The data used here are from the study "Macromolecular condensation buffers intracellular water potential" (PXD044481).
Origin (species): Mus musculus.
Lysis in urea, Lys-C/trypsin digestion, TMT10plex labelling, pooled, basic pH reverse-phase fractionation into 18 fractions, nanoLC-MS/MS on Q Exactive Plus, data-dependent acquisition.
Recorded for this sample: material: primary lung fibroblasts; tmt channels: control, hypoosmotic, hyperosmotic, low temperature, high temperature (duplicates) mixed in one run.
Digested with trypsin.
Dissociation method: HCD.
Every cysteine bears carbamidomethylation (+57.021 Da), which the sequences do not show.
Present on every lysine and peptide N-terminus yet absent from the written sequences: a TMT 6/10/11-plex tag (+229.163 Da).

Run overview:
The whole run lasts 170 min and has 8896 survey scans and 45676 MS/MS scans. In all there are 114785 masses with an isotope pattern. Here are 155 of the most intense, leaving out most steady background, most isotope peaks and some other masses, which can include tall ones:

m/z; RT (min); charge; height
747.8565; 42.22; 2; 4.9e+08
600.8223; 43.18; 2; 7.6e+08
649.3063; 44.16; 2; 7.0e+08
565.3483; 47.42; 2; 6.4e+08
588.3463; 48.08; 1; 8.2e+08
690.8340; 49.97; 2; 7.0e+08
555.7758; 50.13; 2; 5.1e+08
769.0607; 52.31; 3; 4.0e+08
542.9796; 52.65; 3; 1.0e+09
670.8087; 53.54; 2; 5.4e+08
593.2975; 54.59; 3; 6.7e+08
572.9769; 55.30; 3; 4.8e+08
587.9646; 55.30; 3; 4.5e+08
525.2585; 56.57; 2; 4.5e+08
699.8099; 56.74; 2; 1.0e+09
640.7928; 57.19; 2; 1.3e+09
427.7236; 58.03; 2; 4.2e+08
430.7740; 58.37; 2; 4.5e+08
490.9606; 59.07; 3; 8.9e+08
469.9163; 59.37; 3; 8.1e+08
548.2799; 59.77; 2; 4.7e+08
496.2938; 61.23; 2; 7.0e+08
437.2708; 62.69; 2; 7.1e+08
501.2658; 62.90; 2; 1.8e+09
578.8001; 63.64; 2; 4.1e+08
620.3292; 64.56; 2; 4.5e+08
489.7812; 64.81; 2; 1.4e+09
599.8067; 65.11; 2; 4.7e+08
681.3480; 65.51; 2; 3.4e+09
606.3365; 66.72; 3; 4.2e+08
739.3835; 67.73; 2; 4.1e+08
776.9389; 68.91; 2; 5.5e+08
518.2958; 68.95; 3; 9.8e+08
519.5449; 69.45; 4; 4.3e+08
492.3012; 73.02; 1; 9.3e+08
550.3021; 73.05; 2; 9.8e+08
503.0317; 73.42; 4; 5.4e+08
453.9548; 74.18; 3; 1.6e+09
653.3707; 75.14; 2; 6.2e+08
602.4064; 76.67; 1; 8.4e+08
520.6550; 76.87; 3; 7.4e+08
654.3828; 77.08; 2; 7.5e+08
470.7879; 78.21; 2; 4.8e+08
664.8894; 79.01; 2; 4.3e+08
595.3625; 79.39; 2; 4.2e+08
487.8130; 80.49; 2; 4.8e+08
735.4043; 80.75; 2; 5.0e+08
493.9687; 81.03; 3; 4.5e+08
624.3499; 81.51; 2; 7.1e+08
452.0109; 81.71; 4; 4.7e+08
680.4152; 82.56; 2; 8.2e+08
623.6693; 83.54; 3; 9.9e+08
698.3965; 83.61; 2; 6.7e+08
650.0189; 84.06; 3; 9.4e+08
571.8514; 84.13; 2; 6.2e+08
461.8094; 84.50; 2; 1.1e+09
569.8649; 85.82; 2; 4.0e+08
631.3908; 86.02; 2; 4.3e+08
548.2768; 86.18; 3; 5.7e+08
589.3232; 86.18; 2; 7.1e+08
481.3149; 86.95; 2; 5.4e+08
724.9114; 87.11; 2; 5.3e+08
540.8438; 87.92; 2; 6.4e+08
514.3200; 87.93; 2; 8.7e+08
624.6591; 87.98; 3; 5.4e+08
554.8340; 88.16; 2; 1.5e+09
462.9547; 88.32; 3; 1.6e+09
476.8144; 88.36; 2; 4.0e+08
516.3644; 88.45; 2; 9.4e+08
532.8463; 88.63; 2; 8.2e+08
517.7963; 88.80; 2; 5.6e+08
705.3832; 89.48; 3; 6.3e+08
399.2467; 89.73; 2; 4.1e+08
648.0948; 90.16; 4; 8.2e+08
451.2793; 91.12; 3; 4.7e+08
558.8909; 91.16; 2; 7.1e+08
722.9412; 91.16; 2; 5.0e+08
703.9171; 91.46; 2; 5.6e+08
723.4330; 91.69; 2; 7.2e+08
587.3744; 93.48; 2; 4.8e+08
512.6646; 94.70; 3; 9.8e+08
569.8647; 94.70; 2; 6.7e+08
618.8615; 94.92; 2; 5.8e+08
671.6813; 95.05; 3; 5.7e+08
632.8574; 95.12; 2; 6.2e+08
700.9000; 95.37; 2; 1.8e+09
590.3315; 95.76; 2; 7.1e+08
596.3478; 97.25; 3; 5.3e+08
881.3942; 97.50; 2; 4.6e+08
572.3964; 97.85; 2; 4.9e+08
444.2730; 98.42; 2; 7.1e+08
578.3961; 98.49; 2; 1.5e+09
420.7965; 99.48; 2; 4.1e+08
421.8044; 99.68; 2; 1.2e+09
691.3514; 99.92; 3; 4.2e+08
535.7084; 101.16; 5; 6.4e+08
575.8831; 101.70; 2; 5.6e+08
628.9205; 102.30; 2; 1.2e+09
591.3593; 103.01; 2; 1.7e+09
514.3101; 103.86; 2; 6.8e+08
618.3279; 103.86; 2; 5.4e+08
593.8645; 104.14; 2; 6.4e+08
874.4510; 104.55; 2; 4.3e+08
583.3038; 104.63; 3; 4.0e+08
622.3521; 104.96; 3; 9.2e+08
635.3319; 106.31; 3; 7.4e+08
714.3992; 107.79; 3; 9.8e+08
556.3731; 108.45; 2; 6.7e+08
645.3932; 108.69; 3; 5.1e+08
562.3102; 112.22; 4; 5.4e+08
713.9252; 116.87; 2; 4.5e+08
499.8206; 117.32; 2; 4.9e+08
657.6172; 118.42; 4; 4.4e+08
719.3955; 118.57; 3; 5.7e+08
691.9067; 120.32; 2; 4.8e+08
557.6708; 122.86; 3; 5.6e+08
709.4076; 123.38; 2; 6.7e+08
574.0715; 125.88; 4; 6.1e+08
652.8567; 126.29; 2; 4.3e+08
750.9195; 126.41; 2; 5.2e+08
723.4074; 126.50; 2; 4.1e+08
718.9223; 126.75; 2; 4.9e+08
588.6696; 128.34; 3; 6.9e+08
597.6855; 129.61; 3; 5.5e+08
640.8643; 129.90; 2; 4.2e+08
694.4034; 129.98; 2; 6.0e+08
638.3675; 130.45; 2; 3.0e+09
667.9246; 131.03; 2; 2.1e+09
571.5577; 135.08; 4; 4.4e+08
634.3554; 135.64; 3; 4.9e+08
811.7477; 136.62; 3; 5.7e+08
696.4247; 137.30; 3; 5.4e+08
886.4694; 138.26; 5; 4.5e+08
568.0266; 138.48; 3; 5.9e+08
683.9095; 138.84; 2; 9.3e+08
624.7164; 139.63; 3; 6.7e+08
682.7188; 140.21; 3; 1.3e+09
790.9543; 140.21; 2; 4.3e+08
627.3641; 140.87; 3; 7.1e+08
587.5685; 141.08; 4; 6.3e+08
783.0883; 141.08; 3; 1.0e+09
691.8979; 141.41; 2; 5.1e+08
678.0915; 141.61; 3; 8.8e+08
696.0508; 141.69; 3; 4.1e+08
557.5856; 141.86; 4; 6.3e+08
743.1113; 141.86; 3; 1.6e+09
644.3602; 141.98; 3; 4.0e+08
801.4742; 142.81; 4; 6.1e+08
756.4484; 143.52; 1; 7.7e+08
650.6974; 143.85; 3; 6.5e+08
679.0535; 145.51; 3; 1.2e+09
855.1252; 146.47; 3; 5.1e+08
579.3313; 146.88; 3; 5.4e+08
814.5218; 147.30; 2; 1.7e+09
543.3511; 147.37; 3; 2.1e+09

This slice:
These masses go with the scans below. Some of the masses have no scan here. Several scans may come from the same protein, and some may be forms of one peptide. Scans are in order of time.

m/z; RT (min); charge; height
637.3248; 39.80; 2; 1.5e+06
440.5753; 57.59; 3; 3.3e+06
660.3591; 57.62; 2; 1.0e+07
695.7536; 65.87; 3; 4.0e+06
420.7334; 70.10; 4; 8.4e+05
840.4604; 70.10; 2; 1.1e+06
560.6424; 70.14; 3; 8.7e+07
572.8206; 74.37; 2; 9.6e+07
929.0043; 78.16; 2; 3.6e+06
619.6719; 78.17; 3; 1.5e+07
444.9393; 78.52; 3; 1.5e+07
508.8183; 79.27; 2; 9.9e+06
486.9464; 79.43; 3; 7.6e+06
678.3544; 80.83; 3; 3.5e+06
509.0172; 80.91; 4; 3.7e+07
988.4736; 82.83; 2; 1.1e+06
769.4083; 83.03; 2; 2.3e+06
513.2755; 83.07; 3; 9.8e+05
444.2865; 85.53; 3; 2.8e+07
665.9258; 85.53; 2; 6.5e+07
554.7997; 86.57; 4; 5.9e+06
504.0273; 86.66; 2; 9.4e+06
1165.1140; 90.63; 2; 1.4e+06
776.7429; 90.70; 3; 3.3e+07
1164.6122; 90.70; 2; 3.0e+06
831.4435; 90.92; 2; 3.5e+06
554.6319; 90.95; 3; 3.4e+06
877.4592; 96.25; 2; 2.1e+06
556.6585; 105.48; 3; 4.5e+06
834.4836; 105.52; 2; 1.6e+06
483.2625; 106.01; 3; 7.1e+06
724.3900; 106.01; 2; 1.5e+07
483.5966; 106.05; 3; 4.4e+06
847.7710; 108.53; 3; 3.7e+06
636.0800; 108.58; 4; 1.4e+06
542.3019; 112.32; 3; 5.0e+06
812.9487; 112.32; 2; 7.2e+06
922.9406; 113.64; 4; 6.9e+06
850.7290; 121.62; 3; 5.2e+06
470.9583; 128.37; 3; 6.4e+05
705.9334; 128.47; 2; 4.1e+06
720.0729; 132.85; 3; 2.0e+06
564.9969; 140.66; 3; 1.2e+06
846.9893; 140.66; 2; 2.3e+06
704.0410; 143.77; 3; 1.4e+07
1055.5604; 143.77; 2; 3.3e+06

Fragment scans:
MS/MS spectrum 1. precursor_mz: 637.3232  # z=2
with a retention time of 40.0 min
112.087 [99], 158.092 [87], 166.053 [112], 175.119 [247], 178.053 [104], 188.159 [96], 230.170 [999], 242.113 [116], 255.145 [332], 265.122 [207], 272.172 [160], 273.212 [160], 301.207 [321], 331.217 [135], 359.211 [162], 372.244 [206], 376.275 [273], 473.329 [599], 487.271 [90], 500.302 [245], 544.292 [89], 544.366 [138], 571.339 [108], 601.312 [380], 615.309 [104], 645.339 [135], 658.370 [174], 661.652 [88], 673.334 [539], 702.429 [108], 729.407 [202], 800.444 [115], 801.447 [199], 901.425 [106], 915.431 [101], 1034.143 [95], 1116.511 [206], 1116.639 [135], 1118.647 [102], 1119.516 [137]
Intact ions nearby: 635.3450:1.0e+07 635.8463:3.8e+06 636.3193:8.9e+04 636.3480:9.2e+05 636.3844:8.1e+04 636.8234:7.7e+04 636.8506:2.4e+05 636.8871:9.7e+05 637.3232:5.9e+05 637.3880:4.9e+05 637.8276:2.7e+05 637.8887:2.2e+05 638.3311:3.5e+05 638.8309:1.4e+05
Peptide call: EQGEPMTPR (very high, 99%)
Assigned peaks: 175.119: y1; 272.172: y2; 601.312: y5; 915.431: y8; 359.211: b1; 487.271: b2; 544.292: b3; 673.334: b4; 901.425: b6; 158.092: y1-NH3; 255.145: y2-NH3; 331.217: a1; 645.339: a4; 112.087: R-NH3 immonium; 230.170: tag ion

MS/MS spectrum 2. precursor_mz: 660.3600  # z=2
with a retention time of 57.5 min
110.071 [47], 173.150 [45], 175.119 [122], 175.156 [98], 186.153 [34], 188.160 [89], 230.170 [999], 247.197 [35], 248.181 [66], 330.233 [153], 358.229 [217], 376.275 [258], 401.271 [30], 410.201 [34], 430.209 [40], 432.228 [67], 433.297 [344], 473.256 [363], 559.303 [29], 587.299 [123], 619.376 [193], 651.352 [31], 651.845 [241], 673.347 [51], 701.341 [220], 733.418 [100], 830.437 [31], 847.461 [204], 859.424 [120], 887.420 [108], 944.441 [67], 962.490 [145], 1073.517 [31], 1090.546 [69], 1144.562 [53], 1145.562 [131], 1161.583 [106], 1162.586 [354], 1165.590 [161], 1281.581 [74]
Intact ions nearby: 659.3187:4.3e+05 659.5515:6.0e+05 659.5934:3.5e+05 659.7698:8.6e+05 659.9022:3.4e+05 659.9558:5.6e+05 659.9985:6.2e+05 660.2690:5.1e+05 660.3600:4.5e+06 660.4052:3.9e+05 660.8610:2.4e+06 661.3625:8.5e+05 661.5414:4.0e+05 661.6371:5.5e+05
Peptide call: QDNNWGK (very high, 99%)
Assigned peaks: 376.275: y1; 433.297: y2; 619.376: y3; 733.418: y4; 847.461: y5; 962.490: y6; 358.229: b1; 473.256: b2; 587.299: b3; 701.341: b4; 887.420: b5; 944.441: b6; 830.437: y5-NH3; 330.233: a1; 559.303: a3; 673.347: a4; 859.424: a5; 651.352: prec-H2O^2; 651.845: prec-NH3^2; 230.170: tag ion

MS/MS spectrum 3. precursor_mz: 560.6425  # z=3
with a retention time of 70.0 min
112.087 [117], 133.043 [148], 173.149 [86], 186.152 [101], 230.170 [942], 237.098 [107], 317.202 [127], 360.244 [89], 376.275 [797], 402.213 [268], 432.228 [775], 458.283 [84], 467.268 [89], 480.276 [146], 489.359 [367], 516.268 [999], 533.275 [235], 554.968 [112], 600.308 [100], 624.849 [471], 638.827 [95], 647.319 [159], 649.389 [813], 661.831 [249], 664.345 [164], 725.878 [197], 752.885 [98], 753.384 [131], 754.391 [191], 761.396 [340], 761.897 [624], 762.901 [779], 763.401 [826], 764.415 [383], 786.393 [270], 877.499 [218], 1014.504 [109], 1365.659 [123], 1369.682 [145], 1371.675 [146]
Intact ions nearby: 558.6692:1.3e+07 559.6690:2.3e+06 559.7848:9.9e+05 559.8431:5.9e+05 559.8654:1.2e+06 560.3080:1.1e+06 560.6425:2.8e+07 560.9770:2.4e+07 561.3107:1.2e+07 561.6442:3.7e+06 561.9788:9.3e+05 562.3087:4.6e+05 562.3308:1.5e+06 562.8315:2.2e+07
Peptide call: SDTNRLDCLK (very high, 99%)
Assigned peaks: 376.275: y1; 489.359: y2; 649.389: y3; 764.415: y4; 877.499: y5; 624.849: y8^2; 317.202: b1; 432.228: b2; 533.275: b3; 647.319: b4; 402.213: b5^2; 516.268: b7^2; 786.393: b5-NH3; 1014.504: b7-NH3; 554.968: prec-NH3^3; 112.087: R-NH3 immonium; 133.043: C(cam) immonium; 230.170: tag ion

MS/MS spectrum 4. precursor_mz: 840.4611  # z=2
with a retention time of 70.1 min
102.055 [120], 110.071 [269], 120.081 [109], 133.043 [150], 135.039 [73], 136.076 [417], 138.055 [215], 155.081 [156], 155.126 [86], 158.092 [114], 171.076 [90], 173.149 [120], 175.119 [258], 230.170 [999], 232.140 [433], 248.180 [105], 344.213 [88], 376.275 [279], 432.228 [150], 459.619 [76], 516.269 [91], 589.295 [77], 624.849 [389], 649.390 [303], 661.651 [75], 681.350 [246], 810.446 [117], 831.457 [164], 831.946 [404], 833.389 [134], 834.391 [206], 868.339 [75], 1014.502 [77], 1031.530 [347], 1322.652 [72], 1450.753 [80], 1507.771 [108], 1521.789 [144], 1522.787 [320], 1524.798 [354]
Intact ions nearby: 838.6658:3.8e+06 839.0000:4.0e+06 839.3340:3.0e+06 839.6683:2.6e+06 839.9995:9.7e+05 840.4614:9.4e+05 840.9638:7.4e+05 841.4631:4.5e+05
The same neutral mass as scan 3, in a different charge state and at about the same time. Shared peaks include that scan's b2, b7^2, y1, y3 and y8^2.
Peptide call: SDTNRLDCLK (high, 90%)
Assigned peaks: 376.275: y1; 649.390: y3; 624.849: y8^2; 432.228: b2; 1031.530: b7; 516.269: b7^2; 1014.502: b7-NH3; 831.457: prec-H2O^2; 831.946: prec-NH3^2; 133.043: C(cam) immonium; 230.170: tag ion

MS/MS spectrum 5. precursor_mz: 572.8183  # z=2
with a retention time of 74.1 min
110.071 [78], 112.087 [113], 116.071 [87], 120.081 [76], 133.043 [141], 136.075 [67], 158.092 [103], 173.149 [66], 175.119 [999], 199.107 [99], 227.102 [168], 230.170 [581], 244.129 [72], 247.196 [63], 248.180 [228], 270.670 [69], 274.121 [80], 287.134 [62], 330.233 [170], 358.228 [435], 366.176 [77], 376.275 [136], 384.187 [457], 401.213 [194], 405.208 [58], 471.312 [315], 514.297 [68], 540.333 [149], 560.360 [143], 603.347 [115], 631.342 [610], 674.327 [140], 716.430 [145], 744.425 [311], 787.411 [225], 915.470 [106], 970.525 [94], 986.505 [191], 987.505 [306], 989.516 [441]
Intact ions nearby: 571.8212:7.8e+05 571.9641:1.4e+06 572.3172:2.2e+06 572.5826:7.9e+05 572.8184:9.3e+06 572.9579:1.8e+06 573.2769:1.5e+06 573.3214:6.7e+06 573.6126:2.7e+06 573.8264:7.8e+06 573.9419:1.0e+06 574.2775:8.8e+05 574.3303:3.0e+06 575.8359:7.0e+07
Peptide call: QICLPER (very high, 99%)
Assigned peaks: 175.119: y1; 401.213: y3; 514.297: y4; 674.327: y5; 787.411: y6; 358.228: b1; 471.312: b2; 631.342: b3; 744.425: b4; 970.525: b6; 158.092: y1-NH3; 287.134: y2-NH3; 384.187: y3-NH3; 330.233: a1; 603.347: a3; 716.430: a4; 199.107: int(PE-CO); 227.102: int(PE); 274.121: int(IC); 112.087: R-NH3 immonium; 133.043: C(cam) immonium; 230.170: tag ion

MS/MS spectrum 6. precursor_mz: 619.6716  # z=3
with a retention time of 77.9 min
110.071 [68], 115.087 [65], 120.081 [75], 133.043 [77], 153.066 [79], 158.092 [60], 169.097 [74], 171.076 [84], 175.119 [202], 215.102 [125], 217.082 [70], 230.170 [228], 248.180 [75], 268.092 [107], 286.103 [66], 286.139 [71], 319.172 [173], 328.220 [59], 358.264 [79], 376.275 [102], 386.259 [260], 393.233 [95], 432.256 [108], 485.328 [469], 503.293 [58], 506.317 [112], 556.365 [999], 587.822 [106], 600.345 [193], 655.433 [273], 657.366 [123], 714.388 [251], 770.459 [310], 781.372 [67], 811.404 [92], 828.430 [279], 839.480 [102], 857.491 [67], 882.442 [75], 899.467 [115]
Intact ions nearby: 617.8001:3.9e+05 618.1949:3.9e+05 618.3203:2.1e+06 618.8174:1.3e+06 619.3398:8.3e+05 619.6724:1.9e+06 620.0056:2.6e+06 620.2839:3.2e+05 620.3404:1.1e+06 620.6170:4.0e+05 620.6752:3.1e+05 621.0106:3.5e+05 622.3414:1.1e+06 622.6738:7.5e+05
Peptide call: GVVAVDSTANGGPALGSR (very high, 99%)
Assigned peaks: 175.119: y1; 319.172: y3; 432.256: y4; 503.293: y5; 600.345: y6; 657.366: y7; 714.388: y8; 828.430: y9; 899.467: y10; 386.259: b2; 485.328: b3; 556.365: b4; 655.433: b5; 770.459: b6; 857.491: b7; 158.092: y1-NH3; 811.404: y9-NH3; 882.442: y10-NH3; 839.480: b7-H2O; 358.264: a2; 169.097: int(PA); 215.102: int(VD); 286.139: int(AVD); 230.170: tag ion

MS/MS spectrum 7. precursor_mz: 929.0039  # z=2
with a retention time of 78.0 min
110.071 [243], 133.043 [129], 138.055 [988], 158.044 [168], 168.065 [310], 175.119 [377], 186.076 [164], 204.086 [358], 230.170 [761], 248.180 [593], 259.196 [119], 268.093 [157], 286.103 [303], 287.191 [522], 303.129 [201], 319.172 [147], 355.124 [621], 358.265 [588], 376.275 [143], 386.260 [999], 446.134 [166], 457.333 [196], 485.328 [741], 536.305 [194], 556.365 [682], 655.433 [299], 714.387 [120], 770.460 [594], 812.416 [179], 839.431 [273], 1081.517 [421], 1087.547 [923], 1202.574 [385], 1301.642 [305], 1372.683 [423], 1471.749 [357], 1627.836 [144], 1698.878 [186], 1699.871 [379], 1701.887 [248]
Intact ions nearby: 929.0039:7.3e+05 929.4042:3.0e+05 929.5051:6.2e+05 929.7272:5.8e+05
The same neutral mass as scan 6, in a different charge state and at about the same time. Recurring here: scan 6's b2, b3, b4, b5, b6, y1, y3 and y8.
Peptide call: GVVAVDSTANGGPALGSR (very high, 99%)
Assigned peaks: 175.119: y1; 319.172: y3; 714.387: y8; 1087.547: y12; 1202.574: y13; 1301.642: y14; 1372.683: y15; 1471.749: y16; 287.191: b1; 386.260: b2; 485.328: b3; 556.365: b4; 655.433: b5; 770.460: b6; 259.196: a1; 358.265: a2; 457.333: a3; 230.170: tag ion

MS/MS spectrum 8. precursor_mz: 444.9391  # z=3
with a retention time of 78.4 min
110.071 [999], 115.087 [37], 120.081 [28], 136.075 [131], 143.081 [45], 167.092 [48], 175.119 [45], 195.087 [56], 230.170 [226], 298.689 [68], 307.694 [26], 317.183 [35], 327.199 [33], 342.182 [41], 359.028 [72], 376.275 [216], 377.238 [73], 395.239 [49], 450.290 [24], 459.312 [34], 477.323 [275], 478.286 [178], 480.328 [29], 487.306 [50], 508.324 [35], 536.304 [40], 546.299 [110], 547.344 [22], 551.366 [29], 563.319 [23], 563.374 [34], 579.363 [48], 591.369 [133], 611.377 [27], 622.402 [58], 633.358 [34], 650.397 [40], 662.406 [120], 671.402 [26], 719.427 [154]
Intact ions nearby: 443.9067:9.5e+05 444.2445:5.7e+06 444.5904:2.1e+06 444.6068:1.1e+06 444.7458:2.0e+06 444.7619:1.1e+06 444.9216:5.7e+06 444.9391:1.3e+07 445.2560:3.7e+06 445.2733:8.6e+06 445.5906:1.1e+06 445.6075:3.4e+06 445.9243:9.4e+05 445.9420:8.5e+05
Peptide call: FTLAGHTK (very high, 99%)
Assigned peaks: 376.275: y1; 477.323: y2; 307.694: y3^2; 671.402: y4; 377.238: b1; 478.286: b2; 591.369: b3; 662.406: b4; 719.427: b5; 459.312: y2-H2O; 298.689: y3-H2O^2; 327.199: y4-H2O^2; 450.290: a2; 563.374: a3; 167.092: int(GH-CO); 195.087: int(GH); 110.071: H immonium; 120.081: F immonium; 230.170: tag ion

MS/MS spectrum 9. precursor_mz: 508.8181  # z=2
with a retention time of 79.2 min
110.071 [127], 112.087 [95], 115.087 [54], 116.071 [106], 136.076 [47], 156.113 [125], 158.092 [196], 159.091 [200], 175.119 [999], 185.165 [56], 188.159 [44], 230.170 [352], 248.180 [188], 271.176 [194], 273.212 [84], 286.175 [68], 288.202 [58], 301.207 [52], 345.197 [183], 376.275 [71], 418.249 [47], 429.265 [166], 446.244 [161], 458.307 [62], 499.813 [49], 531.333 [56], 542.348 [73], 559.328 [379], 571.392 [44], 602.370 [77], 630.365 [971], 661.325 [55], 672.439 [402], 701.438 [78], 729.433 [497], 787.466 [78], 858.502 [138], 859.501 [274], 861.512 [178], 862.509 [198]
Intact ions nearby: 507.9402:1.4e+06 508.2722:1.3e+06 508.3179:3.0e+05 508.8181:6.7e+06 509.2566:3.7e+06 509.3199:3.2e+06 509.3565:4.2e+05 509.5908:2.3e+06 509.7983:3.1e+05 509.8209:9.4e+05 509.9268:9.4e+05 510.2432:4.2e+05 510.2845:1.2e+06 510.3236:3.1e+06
Peptide call: DTLAVIR (very high, 99%)
Assigned peaks: 175.119: y1; 288.202: y2; 458.307: y4; 571.392: y5; 672.439: y6; 345.197: b1; 446.244: b2; 559.328: b3; 630.365: b4; 729.433: b5; 158.092: y1-NH3; 271.176: y2-NH3; 418.249: a2; 531.333: a3; 602.370: a4; 701.438: a5; 499.813: prec-H2O^2; 286.175: int(TLA); 112.087: R-NH3 immonium; 230.170: tag ion

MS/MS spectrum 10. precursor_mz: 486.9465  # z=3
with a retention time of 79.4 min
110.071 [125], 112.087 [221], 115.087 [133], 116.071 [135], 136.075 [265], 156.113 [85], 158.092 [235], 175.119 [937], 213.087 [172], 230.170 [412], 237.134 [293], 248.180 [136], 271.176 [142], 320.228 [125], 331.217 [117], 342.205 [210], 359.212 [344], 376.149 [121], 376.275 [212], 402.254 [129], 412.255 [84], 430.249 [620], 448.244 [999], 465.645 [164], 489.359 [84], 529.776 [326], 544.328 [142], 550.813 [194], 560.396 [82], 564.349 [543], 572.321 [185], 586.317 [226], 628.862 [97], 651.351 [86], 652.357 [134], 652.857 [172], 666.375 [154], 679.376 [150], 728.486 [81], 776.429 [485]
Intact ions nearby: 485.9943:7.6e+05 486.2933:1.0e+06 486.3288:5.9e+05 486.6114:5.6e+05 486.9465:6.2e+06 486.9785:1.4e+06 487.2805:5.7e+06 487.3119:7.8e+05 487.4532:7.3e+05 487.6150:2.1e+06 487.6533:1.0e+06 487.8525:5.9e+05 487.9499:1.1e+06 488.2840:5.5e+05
Peptide call: EAPRPDYLLR (very high, 99%)
Assigned peaks: 175.119: y1; 564.349: y4; 679.376: y5; 776.429: y6; 550.813: y9^2; 359.212: b1; 430.249: b2; 342.205: b4^2; 448.244: b6^2; 529.776: b7^2; 586.317: b8^2; 158.092: y1-NH3; 271.176: y2-NH3; 666.375: b4-NH3; 331.217: a1; 402.254: a2; 213.087: int(PD); 376.149: int(PDY); 112.087: R-NH3 immonium; 136.075: Y immonium; 230.170: tag ion

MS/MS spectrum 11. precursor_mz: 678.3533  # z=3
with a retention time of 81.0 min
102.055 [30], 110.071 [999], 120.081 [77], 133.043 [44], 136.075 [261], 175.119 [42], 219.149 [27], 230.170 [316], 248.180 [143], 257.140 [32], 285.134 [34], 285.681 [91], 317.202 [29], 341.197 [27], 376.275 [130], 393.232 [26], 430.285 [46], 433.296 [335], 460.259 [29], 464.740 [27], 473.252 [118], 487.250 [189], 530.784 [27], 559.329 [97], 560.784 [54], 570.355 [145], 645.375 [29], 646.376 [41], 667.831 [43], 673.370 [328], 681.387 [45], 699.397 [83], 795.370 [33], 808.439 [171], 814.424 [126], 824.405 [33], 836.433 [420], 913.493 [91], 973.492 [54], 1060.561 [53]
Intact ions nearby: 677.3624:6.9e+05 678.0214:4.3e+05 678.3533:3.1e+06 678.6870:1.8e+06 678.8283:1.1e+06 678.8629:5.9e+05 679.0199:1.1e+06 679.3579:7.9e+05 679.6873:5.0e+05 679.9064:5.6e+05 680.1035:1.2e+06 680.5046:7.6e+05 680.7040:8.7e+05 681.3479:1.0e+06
Peptide call: SLENYHFVDEHGK (very high, 99%)
Assigned peaks: 376.275: y1; 433.296: y2; 570.355: y3; 285.681: y3^2; 699.397: y4; 814.424: y5; 913.493: y6; 1060.561: y7; 530.784: y7^2; 317.202: b1; 430.285: b2; 559.329: b3; 673.370: b4; 836.433: b5; 973.492: b6; 487.250: b6^2; 560.784: b7^2; 667.831: b9^2; 681.387: y4-H2O; 341.197: y4-H2O^2; 645.375: a4; 808.439: a5; 257.140: int(HF-CO); 285.134: int(HF); 102.055: E immonium; 110.071: H immonium; 120.081: F immonium; 136.075: Y immonium; 230.170: tag ion

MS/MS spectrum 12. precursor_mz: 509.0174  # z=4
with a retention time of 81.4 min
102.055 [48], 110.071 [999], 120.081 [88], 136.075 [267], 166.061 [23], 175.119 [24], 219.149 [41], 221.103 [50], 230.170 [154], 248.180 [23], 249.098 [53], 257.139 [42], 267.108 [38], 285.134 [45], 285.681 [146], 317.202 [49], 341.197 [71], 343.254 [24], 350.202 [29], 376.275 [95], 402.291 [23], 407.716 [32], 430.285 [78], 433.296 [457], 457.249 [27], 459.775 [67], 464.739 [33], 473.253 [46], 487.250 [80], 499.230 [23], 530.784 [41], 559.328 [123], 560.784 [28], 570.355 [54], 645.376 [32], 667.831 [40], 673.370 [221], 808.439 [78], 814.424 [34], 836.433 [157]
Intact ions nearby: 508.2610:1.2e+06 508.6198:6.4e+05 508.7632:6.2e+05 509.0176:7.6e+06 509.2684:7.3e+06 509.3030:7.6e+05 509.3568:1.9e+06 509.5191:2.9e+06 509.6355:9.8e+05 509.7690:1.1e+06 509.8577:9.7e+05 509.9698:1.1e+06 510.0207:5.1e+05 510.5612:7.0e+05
Same neutral mass as scan 11, in a different charge state and at about the same time. Recurring here: scan 11's b7^2, b9^2, y1, y2, y3, y3^2, y5 and y7^2.
Peptide call: SLENYHFVDEHGK (very high, 99%)
Assigned peaks: 376.275: y1; 433.296: y2; 570.355: y3; 285.681: y3^2; 350.202: y4^2; 814.424: y5; 407.716: y5^2; 457.249: y6^2; 530.784: y7^2; 317.202: b1; 430.285: b2; 559.328: b3; 673.370: b4; 836.433: b5; 487.250: b6^2; 560.784: b7^2; 667.831: b9^2; 341.197: y4-H2O^2; 402.291: a2; 645.376: a4; 808.439: a5; 249.098: int(EH-H2O); 257.139: int(HF-CO); 267.108: int(EH); 285.134: int(HF); 499.230: int(HFVD); 102.055: E immonium; 110.071: H immonium; 120.081: F immonium; 136.075: Y immonium; 230.170: tag ion

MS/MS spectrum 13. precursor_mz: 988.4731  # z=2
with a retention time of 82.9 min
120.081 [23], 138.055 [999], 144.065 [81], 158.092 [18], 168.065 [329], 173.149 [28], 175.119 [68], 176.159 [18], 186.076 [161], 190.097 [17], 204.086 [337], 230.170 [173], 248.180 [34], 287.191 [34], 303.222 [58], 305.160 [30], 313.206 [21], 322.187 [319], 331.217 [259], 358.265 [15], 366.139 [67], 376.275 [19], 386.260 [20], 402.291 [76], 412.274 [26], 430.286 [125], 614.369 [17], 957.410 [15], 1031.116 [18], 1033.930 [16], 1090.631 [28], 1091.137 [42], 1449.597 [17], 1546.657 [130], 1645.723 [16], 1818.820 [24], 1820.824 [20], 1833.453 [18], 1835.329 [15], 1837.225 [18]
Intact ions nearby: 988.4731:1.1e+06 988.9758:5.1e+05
Peptide call: TVPSYNQTNSSMDFR (very high, 99%)
Assigned peaks: 175.119: y1; 322.187: y2; 957.410: y8; 1449.597: y12; 1546.657: y13; 1645.723: y14; 331.217: b1; 430.286: b2; 614.369: b4; 158.092: y1-NH3; 305.160: y2-NH3; 412.274: b2-H2O; 303.222: a1; 402.291: a2; 120.081: F immonium; 230.170: tag ion

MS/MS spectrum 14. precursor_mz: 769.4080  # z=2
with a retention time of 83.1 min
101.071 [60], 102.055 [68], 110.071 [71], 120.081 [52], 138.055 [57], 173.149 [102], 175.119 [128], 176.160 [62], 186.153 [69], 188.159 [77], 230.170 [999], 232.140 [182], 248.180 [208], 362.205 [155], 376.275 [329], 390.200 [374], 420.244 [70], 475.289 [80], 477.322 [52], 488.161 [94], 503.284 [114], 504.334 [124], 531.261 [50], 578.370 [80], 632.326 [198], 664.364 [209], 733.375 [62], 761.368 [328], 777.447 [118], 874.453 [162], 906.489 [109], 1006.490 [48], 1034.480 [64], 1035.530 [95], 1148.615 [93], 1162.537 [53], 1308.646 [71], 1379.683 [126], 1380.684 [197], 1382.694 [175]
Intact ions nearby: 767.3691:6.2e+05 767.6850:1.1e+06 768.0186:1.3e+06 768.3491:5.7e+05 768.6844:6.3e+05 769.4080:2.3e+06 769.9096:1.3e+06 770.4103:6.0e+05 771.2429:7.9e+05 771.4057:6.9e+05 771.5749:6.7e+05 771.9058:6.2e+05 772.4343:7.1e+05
Peptide call: CIEELCQK (very high, 99%)
Assigned peaks: 376.275: y1; 504.334: y2; 664.364: y3; 777.447: y4; 906.489: y5; 1035.530: y6; 1148.615: y7; 390.200: b1; 503.284: b2; 632.326: b3; 761.368: b4; 874.453: b5; 1034.480: b6; 1162.537: b7; 362.205: a1; 475.289: a2; 733.375: a4; 1006.490: a6; 101.071: Q immonium; 102.055: E immonium; 230.170: tag ion

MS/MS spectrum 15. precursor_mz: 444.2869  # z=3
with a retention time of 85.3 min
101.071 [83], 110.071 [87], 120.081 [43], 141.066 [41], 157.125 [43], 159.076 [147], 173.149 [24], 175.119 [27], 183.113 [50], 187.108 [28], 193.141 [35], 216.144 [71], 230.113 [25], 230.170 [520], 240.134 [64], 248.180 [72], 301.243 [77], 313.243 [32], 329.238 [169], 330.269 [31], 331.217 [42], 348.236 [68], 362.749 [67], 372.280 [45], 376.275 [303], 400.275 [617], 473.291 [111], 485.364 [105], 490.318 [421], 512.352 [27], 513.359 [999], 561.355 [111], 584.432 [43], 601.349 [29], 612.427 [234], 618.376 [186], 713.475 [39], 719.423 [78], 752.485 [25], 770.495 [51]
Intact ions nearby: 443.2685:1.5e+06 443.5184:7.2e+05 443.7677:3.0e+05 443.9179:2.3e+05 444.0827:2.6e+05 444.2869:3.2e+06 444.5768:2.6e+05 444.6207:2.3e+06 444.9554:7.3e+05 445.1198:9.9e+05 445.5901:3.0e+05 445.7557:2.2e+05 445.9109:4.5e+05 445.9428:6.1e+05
Peptide call: VALVTGANK (very high, 99%)
Assigned peaks: 376.275: y1; 490.318: y2; 561.355: y3; 618.376: y4; 719.423: y5; 329.238: b1; 400.275: b2; 513.359: b3; 612.427: b4; 713.475: b5; 770.495: b6; 473.291: y2-NH3; 601.349: y4-NH3; 752.485: b6-H2O; 301.243: a1; 372.280: a2; 485.364: a3; 584.432: a4; 141.066: int(TG-H2O); 159.076: int(TG); 230.113: int(TGA); 230.170: tag ion

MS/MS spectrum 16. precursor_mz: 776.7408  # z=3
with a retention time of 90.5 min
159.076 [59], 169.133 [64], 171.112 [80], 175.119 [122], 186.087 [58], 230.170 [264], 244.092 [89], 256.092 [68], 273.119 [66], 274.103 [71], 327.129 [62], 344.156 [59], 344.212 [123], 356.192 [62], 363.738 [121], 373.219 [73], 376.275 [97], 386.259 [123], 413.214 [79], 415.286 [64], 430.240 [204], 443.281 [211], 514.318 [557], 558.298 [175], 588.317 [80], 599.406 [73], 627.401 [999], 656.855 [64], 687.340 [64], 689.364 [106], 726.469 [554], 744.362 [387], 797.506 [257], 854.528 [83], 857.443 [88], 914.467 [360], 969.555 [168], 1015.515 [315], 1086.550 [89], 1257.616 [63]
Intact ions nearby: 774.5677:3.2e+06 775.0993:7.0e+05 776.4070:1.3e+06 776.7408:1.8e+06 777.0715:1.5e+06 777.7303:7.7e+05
Peptide call: NVALVAGDTGNATGLGEQGPTR via the M+1 peak (very high, 99%)
Assigned peaks: 175.119: y1; 373.219: y3; 430.240: y4; 558.298: y5; 687.340: y6; 744.362: y7; 857.443: y8; 914.467: y9; 1015.515: y10; 1086.550: y11; 1257.616: y13; 344.212: b1; 443.281: b2; 514.318: b3; 627.401: b4; 726.469: b5; 797.506: b6; 854.528: b7; 969.555: b8; 356.192: y3-NH3; 413.214: y4-NH3; 415.286: a2; 599.406: a4; 159.076: int(TG); 171.112: int(VA); 186.087: int(NA); 244.092: int(AGD); 256.092: int(GDT-H2O); 273.119: int(TGN); 274.103: int(GDT); 344.156: int(TGNA); 230.170: tag ion

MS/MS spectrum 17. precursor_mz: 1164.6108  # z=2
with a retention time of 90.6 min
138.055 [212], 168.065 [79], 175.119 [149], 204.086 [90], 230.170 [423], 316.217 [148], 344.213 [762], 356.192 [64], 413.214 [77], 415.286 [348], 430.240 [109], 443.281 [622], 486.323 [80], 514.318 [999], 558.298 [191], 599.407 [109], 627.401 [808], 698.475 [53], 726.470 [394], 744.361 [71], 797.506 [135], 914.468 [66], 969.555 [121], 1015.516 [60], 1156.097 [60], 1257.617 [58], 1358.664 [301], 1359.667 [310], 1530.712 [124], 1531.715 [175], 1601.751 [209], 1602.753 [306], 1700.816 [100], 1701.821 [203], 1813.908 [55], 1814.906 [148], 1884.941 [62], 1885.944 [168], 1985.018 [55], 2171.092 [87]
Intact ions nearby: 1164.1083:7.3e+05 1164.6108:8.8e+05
Peptide call: NVALVAGDTGNATGLGEQGPTR via the M+1 peak (very high, 99%)
Assigned peaks: 175.119: y1; 430.240: y4; 558.298: y5; 744.361: y7; 914.468: y9; 1015.516: y10; 1257.617: y13; 1358.664: y14; 1530.712: y16; 1601.751: y17; 1700.816: y18; 1813.908: y19; 1884.941: y20; 344.213: b1; 443.281: b2; 514.318: b3; 627.401: b4; 726.470: b5; 797.506: b6; 969.555: b8; 356.192: y3-NH3; 413.214: y4-NH3; 316.217: a1; 415.286: a2; 486.323: a3; 599.407: a4; 698.475: a5; 230.170: tag ion; 1359.667: y14 M+1; 1531.715: y16 M+1; 1602.753: y17 M+1; 1701.821: y18 M+1; 1814.906: y19 M+1; 1885.944: y20 M+1

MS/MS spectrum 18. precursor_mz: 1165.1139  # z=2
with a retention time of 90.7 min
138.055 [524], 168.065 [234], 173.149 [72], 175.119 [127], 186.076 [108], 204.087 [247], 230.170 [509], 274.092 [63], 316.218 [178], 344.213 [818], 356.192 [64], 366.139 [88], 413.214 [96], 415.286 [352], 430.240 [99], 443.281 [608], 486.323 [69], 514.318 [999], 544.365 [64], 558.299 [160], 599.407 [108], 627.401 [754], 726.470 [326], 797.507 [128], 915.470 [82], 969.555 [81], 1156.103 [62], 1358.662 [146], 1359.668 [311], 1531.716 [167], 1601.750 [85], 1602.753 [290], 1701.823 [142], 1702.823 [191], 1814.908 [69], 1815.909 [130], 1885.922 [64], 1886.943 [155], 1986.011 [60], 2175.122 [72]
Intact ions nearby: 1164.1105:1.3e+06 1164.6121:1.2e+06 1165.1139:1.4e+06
Peptide call: NVALVAGDTGNATGLGEQGPTR via the M+2 peak (high, 85%); else something else (very low, 15%)
Assigned peaks: 175.119: y1; 430.240: y4; 558.299: y5; 1358.662: y14; 1601.750: y17; 344.213: b1; 443.281: b2; 514.318: b3; 627.401: b4; 726.470: b5; 797.507: b6; 969.555: b8; 356.192: y3-NH3; 413.214: y4-NH3; 316.218: a1; 415.286: a2; 486.323: a3; 599.407: a4; 230.170: tag ion; 1359.668: y14 M+1; 1602.753: y17 M+1

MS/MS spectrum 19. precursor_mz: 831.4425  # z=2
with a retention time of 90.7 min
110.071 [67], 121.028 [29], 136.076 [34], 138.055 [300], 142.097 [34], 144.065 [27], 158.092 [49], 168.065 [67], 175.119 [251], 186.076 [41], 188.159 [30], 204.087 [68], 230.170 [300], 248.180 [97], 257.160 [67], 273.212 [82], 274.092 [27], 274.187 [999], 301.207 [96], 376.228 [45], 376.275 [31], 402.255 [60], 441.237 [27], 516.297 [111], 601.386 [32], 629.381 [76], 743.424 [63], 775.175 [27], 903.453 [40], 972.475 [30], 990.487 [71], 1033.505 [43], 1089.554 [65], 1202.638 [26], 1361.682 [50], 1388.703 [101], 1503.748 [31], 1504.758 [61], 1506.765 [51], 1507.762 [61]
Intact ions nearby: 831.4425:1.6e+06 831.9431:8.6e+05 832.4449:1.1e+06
Peptide call: ATNLNCSVIADVR (very high, 99%)
Assigned peaks: 175.119: y1; 274.187: y2; 1033.505: y9; 1361.682: y12; 301.207: b1; 402.255: b2; 516.297: b3; 629.381: b4; 743.424: b5; 903.453: b6; 990.487: b7; 1089.554: b8; 1202.638: b9; 1388.703: b11; 158.092: y1-NH3; 257.160: y2-NH3; 972.475: b7-H2O; 273.212: a1; 601.386: a4; 230.170: tag ion

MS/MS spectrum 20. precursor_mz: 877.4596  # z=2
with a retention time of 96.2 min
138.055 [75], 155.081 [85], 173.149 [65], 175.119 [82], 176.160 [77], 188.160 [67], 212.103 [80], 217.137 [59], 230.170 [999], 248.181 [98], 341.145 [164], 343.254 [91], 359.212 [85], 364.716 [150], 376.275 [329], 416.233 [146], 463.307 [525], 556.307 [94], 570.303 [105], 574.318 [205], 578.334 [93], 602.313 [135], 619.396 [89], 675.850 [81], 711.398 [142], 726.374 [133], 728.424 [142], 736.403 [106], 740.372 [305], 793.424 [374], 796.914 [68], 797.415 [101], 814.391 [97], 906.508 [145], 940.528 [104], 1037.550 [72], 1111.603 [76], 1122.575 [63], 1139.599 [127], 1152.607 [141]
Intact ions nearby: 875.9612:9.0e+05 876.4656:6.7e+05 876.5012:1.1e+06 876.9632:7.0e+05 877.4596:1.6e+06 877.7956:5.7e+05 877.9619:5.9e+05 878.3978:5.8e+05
Peptide call: EGWPDSAYGVSK (very high, 99%)
Assigned peaks: 376.275: y1; 463.307: y2; 619.396: y4; 940.528: y7; 1152.607: y9; 359.212: b1; 416.233: b2; 602.313: b3; 814.391: b5; 1037.550: y8-H2O; 574.318: a3; 230.170: tag ion

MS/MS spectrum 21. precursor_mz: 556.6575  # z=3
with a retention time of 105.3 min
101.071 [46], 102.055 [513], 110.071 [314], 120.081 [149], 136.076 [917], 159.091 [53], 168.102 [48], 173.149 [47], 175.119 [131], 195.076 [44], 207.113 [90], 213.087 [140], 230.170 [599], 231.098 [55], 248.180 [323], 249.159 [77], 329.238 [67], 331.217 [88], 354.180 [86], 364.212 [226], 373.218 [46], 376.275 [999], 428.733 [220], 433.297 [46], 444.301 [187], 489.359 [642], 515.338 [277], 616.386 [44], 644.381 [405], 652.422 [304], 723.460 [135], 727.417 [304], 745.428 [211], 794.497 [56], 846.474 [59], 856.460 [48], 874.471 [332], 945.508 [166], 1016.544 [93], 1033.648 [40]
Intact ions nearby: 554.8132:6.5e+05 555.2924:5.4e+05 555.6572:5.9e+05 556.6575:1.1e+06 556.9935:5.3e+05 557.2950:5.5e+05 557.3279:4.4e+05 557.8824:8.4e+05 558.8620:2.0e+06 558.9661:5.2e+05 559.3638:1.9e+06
Peptide call: TIAETEAAYLK (very high, 99%)
Assigned peaks: 376.275: y1; 489.359: y2; 652.422: y3; 723.460: y4; 794.497: y5; 331.217: b1; 444.301: b2; 515.338: b3; 644.381: b4; 745.428: b5; 874.471: b6; 945.508: b7; 1016.544: b8; 727.417: b5-H2O; 856.460: b6-H2O; 616.386: a4; 846.474: a6; 213.087: int(ET-H2O); 231.098: int(ET); 102.055: E immonium; 136.076: Y immonium; 230.170: tag ion

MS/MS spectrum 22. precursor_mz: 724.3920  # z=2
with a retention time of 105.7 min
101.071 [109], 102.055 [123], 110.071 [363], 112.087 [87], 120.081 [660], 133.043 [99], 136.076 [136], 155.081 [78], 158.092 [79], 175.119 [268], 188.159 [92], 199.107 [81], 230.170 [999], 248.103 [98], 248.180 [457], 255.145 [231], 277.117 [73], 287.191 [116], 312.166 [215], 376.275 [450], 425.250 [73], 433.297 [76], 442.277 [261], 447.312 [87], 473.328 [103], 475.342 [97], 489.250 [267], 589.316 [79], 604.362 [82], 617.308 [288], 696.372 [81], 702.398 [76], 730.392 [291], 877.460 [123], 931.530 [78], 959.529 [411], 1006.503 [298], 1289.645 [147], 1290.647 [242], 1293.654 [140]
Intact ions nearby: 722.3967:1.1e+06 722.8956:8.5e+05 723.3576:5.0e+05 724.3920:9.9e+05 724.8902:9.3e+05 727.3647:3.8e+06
Peptide call: GSDGAIFELGPR (very high, 99%)
Assigned peaks: 175.119: y1; 442.277: y4; 959.529: y9; 287.191: b1; 489.250: b3; 617.308: b5; 730.392: b6; 877.460: b7; 1006.503: b8; 158.092: y1-NH3; 255.145: y2-NH3; 312.166: y3-NH3; 425.250: y4-NH3; 589.316: a5; 702.398: a6; 155.081: int(GP); 277.117: int(FE); 102.055: E immonium; 112.087: R-NH3 immonium; 120.081: F immonium; 230.170: tag ion

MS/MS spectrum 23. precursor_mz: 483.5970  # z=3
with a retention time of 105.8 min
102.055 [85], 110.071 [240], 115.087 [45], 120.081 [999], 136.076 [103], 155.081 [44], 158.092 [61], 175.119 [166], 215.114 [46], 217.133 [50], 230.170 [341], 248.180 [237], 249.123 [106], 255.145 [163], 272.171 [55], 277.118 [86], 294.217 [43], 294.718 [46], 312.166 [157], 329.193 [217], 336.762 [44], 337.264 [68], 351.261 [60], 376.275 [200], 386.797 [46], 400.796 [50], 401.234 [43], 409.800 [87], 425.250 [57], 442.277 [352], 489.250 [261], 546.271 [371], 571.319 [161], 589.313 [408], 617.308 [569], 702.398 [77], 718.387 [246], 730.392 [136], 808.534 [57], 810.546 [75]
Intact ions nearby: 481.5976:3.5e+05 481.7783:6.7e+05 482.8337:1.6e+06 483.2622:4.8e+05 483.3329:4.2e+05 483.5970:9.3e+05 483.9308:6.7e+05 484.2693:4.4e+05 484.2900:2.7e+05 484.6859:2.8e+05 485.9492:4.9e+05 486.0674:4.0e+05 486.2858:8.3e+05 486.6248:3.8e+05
Peptide call: GSDGAIFELGPR via the M+1 peak (very high, 99%)
Assigned peaks: 175.119: y1; 272.171: y2; 329.193: y3; 442.277: y4; 571.319: y5; 718.387: y6; 489.250: b3; 546.271: b4; 617.308: b5; 730.392: b6; 158.092: y1-NH3; 255.145: y2-NH3; 312.166: y3-NH3; 425.250: y4-NH3; 589.313: a5; 702.398: a6; 155.081: int(GP); 249.123: int(FE-CO); 277.118: int(FE); 102.055: E immonium; 120.081: F immonium; 230.170: tag ion

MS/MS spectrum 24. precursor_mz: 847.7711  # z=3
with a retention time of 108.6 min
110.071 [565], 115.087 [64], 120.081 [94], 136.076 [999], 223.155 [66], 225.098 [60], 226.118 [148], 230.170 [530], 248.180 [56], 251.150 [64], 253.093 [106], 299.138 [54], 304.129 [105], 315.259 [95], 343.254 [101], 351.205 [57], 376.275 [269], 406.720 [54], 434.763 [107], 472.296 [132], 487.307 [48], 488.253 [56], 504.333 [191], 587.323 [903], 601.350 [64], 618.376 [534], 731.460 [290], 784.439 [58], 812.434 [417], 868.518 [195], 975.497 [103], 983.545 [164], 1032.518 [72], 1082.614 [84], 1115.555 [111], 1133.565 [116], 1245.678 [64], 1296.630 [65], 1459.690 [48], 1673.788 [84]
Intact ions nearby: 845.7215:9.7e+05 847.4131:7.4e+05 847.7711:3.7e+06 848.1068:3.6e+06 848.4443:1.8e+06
Peptide call: IEDPQYGTYYVDHLNQK (very high, 99%)
Assigned peaks: 376.275: y1; 504.333: y2; 618.376: y3; 731.460: y4; 868.518: y5; 434.763: y5^2; 983.545: y6; 1082.614: y7; 1245.678: y8; 343.254: b1; 472.296: b2; 587.323: b3; 812.434: b5; 975.497: b6; 1032.518: b7; 1133.565: b8; 1296.630: b9; 1459.690: b10; 1673.788: b12; 487.307: y2-NH3; 601.350: y3-NH3; 1115.555: b8-H2O; 315.259: a1; 784.439: a5; 223.155: int(HL-CO); 225.098: int(DH-CO); 226.118: int(PQ); 251.150: int(HL); 253.093: int(DH); 110.071: H immonium; 136.076: Y immonium; 230.170: tag ion

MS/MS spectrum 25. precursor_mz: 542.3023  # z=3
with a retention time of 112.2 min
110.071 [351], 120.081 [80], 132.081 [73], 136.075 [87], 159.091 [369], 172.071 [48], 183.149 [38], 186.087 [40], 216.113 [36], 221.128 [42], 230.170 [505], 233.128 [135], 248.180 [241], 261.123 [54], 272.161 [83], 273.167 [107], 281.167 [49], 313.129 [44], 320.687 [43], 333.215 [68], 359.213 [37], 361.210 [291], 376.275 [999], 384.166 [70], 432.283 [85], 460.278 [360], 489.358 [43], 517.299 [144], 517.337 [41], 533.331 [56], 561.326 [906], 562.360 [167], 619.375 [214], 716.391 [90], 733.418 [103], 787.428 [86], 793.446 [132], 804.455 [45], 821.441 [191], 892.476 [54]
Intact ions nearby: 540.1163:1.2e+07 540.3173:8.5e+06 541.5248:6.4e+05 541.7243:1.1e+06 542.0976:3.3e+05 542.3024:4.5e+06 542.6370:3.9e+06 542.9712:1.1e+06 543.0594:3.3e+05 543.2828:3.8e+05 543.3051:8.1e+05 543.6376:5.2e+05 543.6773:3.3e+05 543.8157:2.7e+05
Peptide call: MVTPYANGWK (very high, 99%)
Assigned peaks: 376.275: y1; 562.360: y2; 619.375: y3; 733.418: y4; 804.455: y5; 361.210: b1; 460.278: b2; 561.326: b3; 821.441: b5; 892.476: b6; 273.167: y2-NH3^2; 716.391: y4-NH3; 787.428: y5-NH3; 333.215: a1; 432.283: a2; 533.331: a3; 793.446: a5; 172.071: int(NG); 186.087: int(AN); 233.128: int(PY-CO); 261.123: int(PY); 136.075: Y immonium; 159.091: W immonium; 230.170: tag ion

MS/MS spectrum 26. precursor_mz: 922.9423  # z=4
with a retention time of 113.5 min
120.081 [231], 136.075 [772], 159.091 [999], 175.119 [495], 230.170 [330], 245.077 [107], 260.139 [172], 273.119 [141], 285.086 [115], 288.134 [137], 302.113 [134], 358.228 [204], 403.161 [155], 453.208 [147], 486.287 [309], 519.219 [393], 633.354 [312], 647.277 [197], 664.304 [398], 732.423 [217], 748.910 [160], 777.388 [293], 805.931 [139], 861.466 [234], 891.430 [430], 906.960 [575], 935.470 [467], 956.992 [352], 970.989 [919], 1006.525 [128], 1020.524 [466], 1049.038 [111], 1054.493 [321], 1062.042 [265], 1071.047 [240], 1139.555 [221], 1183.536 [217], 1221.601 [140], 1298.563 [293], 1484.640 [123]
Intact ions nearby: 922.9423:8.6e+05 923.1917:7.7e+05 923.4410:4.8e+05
Peptide call: QQFVEYDKNSDGAVTWDEYNIQM(ox)YDR (high, 90%)
Assigned peaks: 175.119: y1; 453.208: y3; 358.228: b1; 486.287: b2; 633.354: b3; 732.423: b4; 861.466: b5; 1139.555: b7; 748.910: b8^2; 805.931: b9^2; 906.960: b11^2; 935.470: b12^2; 970.989: b13^2; 1020.524: b14^2; 1071.047: b15^2; 1221.601: b17^2; 273.119: y2-NH3; 664.304: y5-CH4SO; 777.388: y6-CH4SO; 891.430: y7-CH4SO; 1054.493: y8-CH4SO; 1183.536: y9-CH4SO; 1298.563: y10-CH4SO; 1484.640: y11-CH4SO; 1006.525: b6-H2O; 1062.042: b15-H2O^2; 245.077: int(DE); 260.139: int(TW-CO); 288.134: int(TW); 302.113: int(WD); 403.161: int(TWD); 120.081: F immonium; 136.075: Y immonium; 159.091: W immonium; 230.170: tag ion

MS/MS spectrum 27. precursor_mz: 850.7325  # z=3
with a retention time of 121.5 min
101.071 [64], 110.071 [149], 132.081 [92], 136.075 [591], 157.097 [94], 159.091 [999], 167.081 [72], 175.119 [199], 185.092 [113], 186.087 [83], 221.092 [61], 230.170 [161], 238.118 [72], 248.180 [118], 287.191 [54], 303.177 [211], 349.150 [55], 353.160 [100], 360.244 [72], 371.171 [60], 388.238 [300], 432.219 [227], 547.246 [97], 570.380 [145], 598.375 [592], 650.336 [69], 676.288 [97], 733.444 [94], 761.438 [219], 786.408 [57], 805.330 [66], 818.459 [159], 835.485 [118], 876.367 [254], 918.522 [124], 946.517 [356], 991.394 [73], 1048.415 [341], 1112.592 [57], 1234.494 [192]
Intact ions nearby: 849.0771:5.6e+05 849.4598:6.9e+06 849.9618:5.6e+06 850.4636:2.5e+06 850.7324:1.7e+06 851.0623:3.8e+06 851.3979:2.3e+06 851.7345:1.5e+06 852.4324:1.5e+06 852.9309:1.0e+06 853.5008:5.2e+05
Peptide call: GTPLYGQPSWWGDAEEDEQR (very high, 99%)
Assigned peaks: 175.119: y1; 303.177: y2; 432.219: y3; 547.246: y4; 676.288: y5; 805.330: y6; 876.367: y7; 991.394: y8; 1048.415: y9; 1234.494: y10; 287.191: b1; 388.238: b2; 598.375: b4; 761.438: b5; 818.459: b6; 946.517: b7; 1112.592: b9-H2O; 360.244: a2; 570.380: a4; 733.444: a5; 918.522: a7; 157.097: int(PS-CO); 167.081: int(PS-H2O); 185.092: int(PS); 186.087: int(GQ); 221.092: int(YG); 349.150: int(YGQ); 353.160: int(PSW-H2O); 371.171: int(PSW); 101.071: Q immonium; 136.075: Y immonium; 159.091: W immonium; 230.170: tag ion

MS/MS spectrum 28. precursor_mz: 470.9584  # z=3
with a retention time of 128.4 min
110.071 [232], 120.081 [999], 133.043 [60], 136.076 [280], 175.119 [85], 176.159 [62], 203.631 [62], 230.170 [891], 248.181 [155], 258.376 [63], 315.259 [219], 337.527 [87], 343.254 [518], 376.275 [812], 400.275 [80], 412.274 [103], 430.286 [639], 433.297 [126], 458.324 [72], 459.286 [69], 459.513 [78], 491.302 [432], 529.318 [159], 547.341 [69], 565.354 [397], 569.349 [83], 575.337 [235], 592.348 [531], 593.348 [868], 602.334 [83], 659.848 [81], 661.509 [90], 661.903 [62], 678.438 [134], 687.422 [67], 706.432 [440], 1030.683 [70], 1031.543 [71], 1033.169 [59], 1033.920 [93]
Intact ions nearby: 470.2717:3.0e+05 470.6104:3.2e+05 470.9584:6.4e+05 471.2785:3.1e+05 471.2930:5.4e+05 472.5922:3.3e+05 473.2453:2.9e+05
Peptide call: ISYLLTDK (very high, 99%)
Assigned peaks: 376.275: y1; 491.302: y2; 592.348: y3; 343.254: b1; 430.286: b2; 593.348: b3; 706.432: b4; 687.422: y4-H2O; 412.274: b2-H2O; 575.337: b3-H2O; 315.259: a1; 565.354: a3; 678.438: a4; 136.076: Y immonium; 230.170: tag ion

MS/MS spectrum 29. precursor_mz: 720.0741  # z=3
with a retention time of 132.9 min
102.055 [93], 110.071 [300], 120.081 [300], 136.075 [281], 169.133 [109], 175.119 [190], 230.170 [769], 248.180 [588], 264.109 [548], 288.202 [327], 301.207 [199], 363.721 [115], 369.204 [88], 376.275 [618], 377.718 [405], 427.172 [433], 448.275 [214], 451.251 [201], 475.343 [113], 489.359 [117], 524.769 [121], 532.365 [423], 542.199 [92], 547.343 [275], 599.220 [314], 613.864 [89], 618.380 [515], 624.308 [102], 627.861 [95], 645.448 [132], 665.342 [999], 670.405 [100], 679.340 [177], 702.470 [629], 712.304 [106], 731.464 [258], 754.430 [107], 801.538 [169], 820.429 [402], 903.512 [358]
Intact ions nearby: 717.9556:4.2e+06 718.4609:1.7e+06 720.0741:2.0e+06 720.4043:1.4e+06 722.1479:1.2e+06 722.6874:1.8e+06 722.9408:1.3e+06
Peptide call: not identified

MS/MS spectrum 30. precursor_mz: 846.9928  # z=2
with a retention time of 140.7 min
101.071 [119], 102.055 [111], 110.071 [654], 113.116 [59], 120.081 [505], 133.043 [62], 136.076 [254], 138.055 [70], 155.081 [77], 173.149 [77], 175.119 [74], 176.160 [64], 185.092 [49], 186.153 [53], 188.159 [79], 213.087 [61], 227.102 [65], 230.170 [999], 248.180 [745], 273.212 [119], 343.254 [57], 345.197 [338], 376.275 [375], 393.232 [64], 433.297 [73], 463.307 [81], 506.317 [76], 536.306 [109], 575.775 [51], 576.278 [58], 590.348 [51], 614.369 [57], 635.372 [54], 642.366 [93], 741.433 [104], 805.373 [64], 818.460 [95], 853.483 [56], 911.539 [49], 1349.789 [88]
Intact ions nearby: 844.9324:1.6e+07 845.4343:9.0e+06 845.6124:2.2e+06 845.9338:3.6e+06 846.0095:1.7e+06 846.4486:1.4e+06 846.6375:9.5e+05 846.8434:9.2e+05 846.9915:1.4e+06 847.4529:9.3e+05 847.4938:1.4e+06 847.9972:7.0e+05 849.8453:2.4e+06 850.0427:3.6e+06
Peptide call: DPSLVVAFVCK (very high, 99%)
Assigned peaks: 376.275: y1; 536.306: y2; 635.372: y3; 853.483: y5; 345.197: b1; 642.366: b4; 741.433: b5; 911.539: b7; 614.369: a4; 120.081: F immonium; 133.043: C(cam) immonium; 230.170: tag ion

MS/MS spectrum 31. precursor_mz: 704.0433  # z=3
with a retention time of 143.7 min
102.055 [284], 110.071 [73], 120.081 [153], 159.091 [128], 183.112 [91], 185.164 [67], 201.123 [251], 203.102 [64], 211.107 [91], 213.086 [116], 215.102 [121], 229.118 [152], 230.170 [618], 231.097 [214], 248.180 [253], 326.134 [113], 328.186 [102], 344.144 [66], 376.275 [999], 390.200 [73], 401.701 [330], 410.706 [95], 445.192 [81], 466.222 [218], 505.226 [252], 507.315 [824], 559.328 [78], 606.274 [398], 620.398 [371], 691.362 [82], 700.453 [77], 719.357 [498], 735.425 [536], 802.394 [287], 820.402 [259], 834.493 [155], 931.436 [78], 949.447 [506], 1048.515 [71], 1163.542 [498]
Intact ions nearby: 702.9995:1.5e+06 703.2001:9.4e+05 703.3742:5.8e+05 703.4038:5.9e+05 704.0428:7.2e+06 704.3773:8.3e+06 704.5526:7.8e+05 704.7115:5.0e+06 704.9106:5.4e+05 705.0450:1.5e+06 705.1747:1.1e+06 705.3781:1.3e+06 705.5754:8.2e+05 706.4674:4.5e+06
Peptide call: CDTLTEVDLVDLMK (very high, 99%)
Assigned peaks: 376.275: y1; 507.315: y2; 620.398: y3; 735.425: y4; 834.493: y5; 390.200: b1; 505.226: b2; 606.274: b3; 719.357: b4; 820.402: b5; 949.447: b6; 1048.515: b7; 1163.542: b8; 802.394: b5-H2O; 931.436: b6-H2O; 691.362: a4; 201.123: int(EV-CO); 203.102: int(TE-CO); 211.107: int(EV-H2O); 213.086: int(TE-H2O); 215.102: int(VD); 229.118: int(EV); 231.097: int(TE); 326.134: int(EVD-H2O); 328.186: int(VDL); 344.144: int(EVD); 445.192: int(TEVD); 102.055: E immonium; 230.170: tag ion

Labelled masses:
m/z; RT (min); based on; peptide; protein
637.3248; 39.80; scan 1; EQGEPMTPR; Dhx38
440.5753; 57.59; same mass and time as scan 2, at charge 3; QDNNWGK; Lgals3
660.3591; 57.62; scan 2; QDNNWGK; Lgals3
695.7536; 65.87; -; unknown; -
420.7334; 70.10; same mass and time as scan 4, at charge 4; SDTNRLDCLK; Ecm1
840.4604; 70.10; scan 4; SDTNRLDCLK; Ecm1
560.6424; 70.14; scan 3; SDTNRLDCLK; Ecm1
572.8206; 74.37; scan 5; QICLPER; Ecm1
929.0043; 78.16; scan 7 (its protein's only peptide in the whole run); GVVAVDSTANGGPALGSR; Slc1a5 (rests on one peptide)
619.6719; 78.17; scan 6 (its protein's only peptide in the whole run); GVVAVDSTANGGPALGSR; Slc1a5 (rests on one peptide)
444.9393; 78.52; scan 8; FTLAGHTK; Wdr5
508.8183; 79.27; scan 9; DTLAVIR; Magi3 (or a close relative)
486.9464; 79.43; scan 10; EAPRPDYLLR; Ecm1
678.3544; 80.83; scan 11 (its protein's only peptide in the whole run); SLENYHFVDEHGK; Clint1 (rests on one peptide)
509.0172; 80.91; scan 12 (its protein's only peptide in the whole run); SLENYHFVDEHGK; Clint1 (rests on one peptide)
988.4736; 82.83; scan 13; TVPSYNQTNSSMDFR; Magi3
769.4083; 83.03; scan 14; CIEELCQK; Ssna1
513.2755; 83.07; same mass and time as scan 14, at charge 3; CIEELCQK; Ssna1
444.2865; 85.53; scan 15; VALVTGANK; Cbr3 (or a close relative)
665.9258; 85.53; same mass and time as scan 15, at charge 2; VALVTGANK; Cbr3 (or a close relative)
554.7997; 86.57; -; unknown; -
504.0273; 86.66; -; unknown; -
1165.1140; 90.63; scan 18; NVALVAGDTGNATGLGEQGPTR via the M+2 peak; Ecm1
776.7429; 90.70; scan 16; NVALVAGDTGNATGLGEQGPTR via the M+1 peak; Ecm1
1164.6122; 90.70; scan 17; NVALVAGDTGNATGLGEQGPTR via the M+1 peak; Ecm1
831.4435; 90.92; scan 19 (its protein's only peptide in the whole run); ATNLNCSVIADVR; Mrpl53 (rests on one peptide)
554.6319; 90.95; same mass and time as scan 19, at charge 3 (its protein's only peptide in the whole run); ATNLNCSVIADVR; Mrpl53 (rests on one peptide)
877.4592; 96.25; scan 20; EGWPDSAYGVSK; Cbr3
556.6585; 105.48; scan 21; TIAETEAAYLK; Ssna1
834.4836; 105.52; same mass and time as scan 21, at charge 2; TIAETEAAYLK; Ssna1
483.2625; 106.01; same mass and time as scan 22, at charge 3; GSDGAIFELGPR; Ppox
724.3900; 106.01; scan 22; GSDGAIFELGPR; Ppox
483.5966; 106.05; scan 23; GSDGAIFELGPR via the M+1 peak; Ppox
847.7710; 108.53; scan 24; IEDPQYGTYYVDHLNQK; Magi3
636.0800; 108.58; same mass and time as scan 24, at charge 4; IEDPQYGTYYVDHLNQK; Magi3
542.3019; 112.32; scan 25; MVTPYANGWK; Rbfox2
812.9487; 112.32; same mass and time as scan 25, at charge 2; MVTPYANGWK; Rbfox2
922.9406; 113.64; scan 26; QQFVEYDKNSDGAVTWDEYNIQM(ox)YDR; Rcn2
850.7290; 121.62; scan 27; GTPLYGQPSWWGDAEEDEQR; Cep170
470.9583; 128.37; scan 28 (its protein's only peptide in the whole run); ISYLLTDK; Atp9a (rests on one peptide)
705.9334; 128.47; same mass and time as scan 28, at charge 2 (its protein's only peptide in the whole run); ISYLLTDK; Atp9a (rests on one peptide)
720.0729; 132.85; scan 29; unknown; -
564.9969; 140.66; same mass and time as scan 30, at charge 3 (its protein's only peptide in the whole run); DPSLVVAFVCK; Elac2 (rests on one peptide)
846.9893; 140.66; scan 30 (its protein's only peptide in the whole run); DPSLVVAFVCK; Elac2 (rests on one peptide)
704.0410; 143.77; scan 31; CDTLTEVDLVDLMK; Cbr3
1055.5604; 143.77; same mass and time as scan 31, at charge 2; CDTLTEVDLVDLMK; Cbr3

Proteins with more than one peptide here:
- Scans 3, 4, 5, 10, 16, 17 and 18: 4 peptides of Extracellular matrix protein 1 (Ecm1, Q61508). These scans cover residues 198-204, 244-253, 292-301 and 525-546 of its 559 residues.
- Scans 9, 13 and 24: 3 peptides of Membrane-associated guanylate kinase, WW and PDZ domain-containing protein 3 (Magi3, Q9EQJ9). These scans cover residues 88-94, 272-286 and 351-367 of its 1476 residues. 1 of the peptides could also come from a close relative.
- Scans 14 and 21: 2 peptides of Microtubule nucleation factor SSNA1 (Ssna1, Q9JJ94). These scans cover residues 18-25 and 74-84 of its 119 residues.
- Scans 15, 20 and 31: 3 peptides of Carbonyl reductase [NADPH] 3 (Cbr3, Q8K354). These scans cover residues 7-15, 160-173 and 187-198 of its 277 residues. 1 of the peptides could also come from a close relative.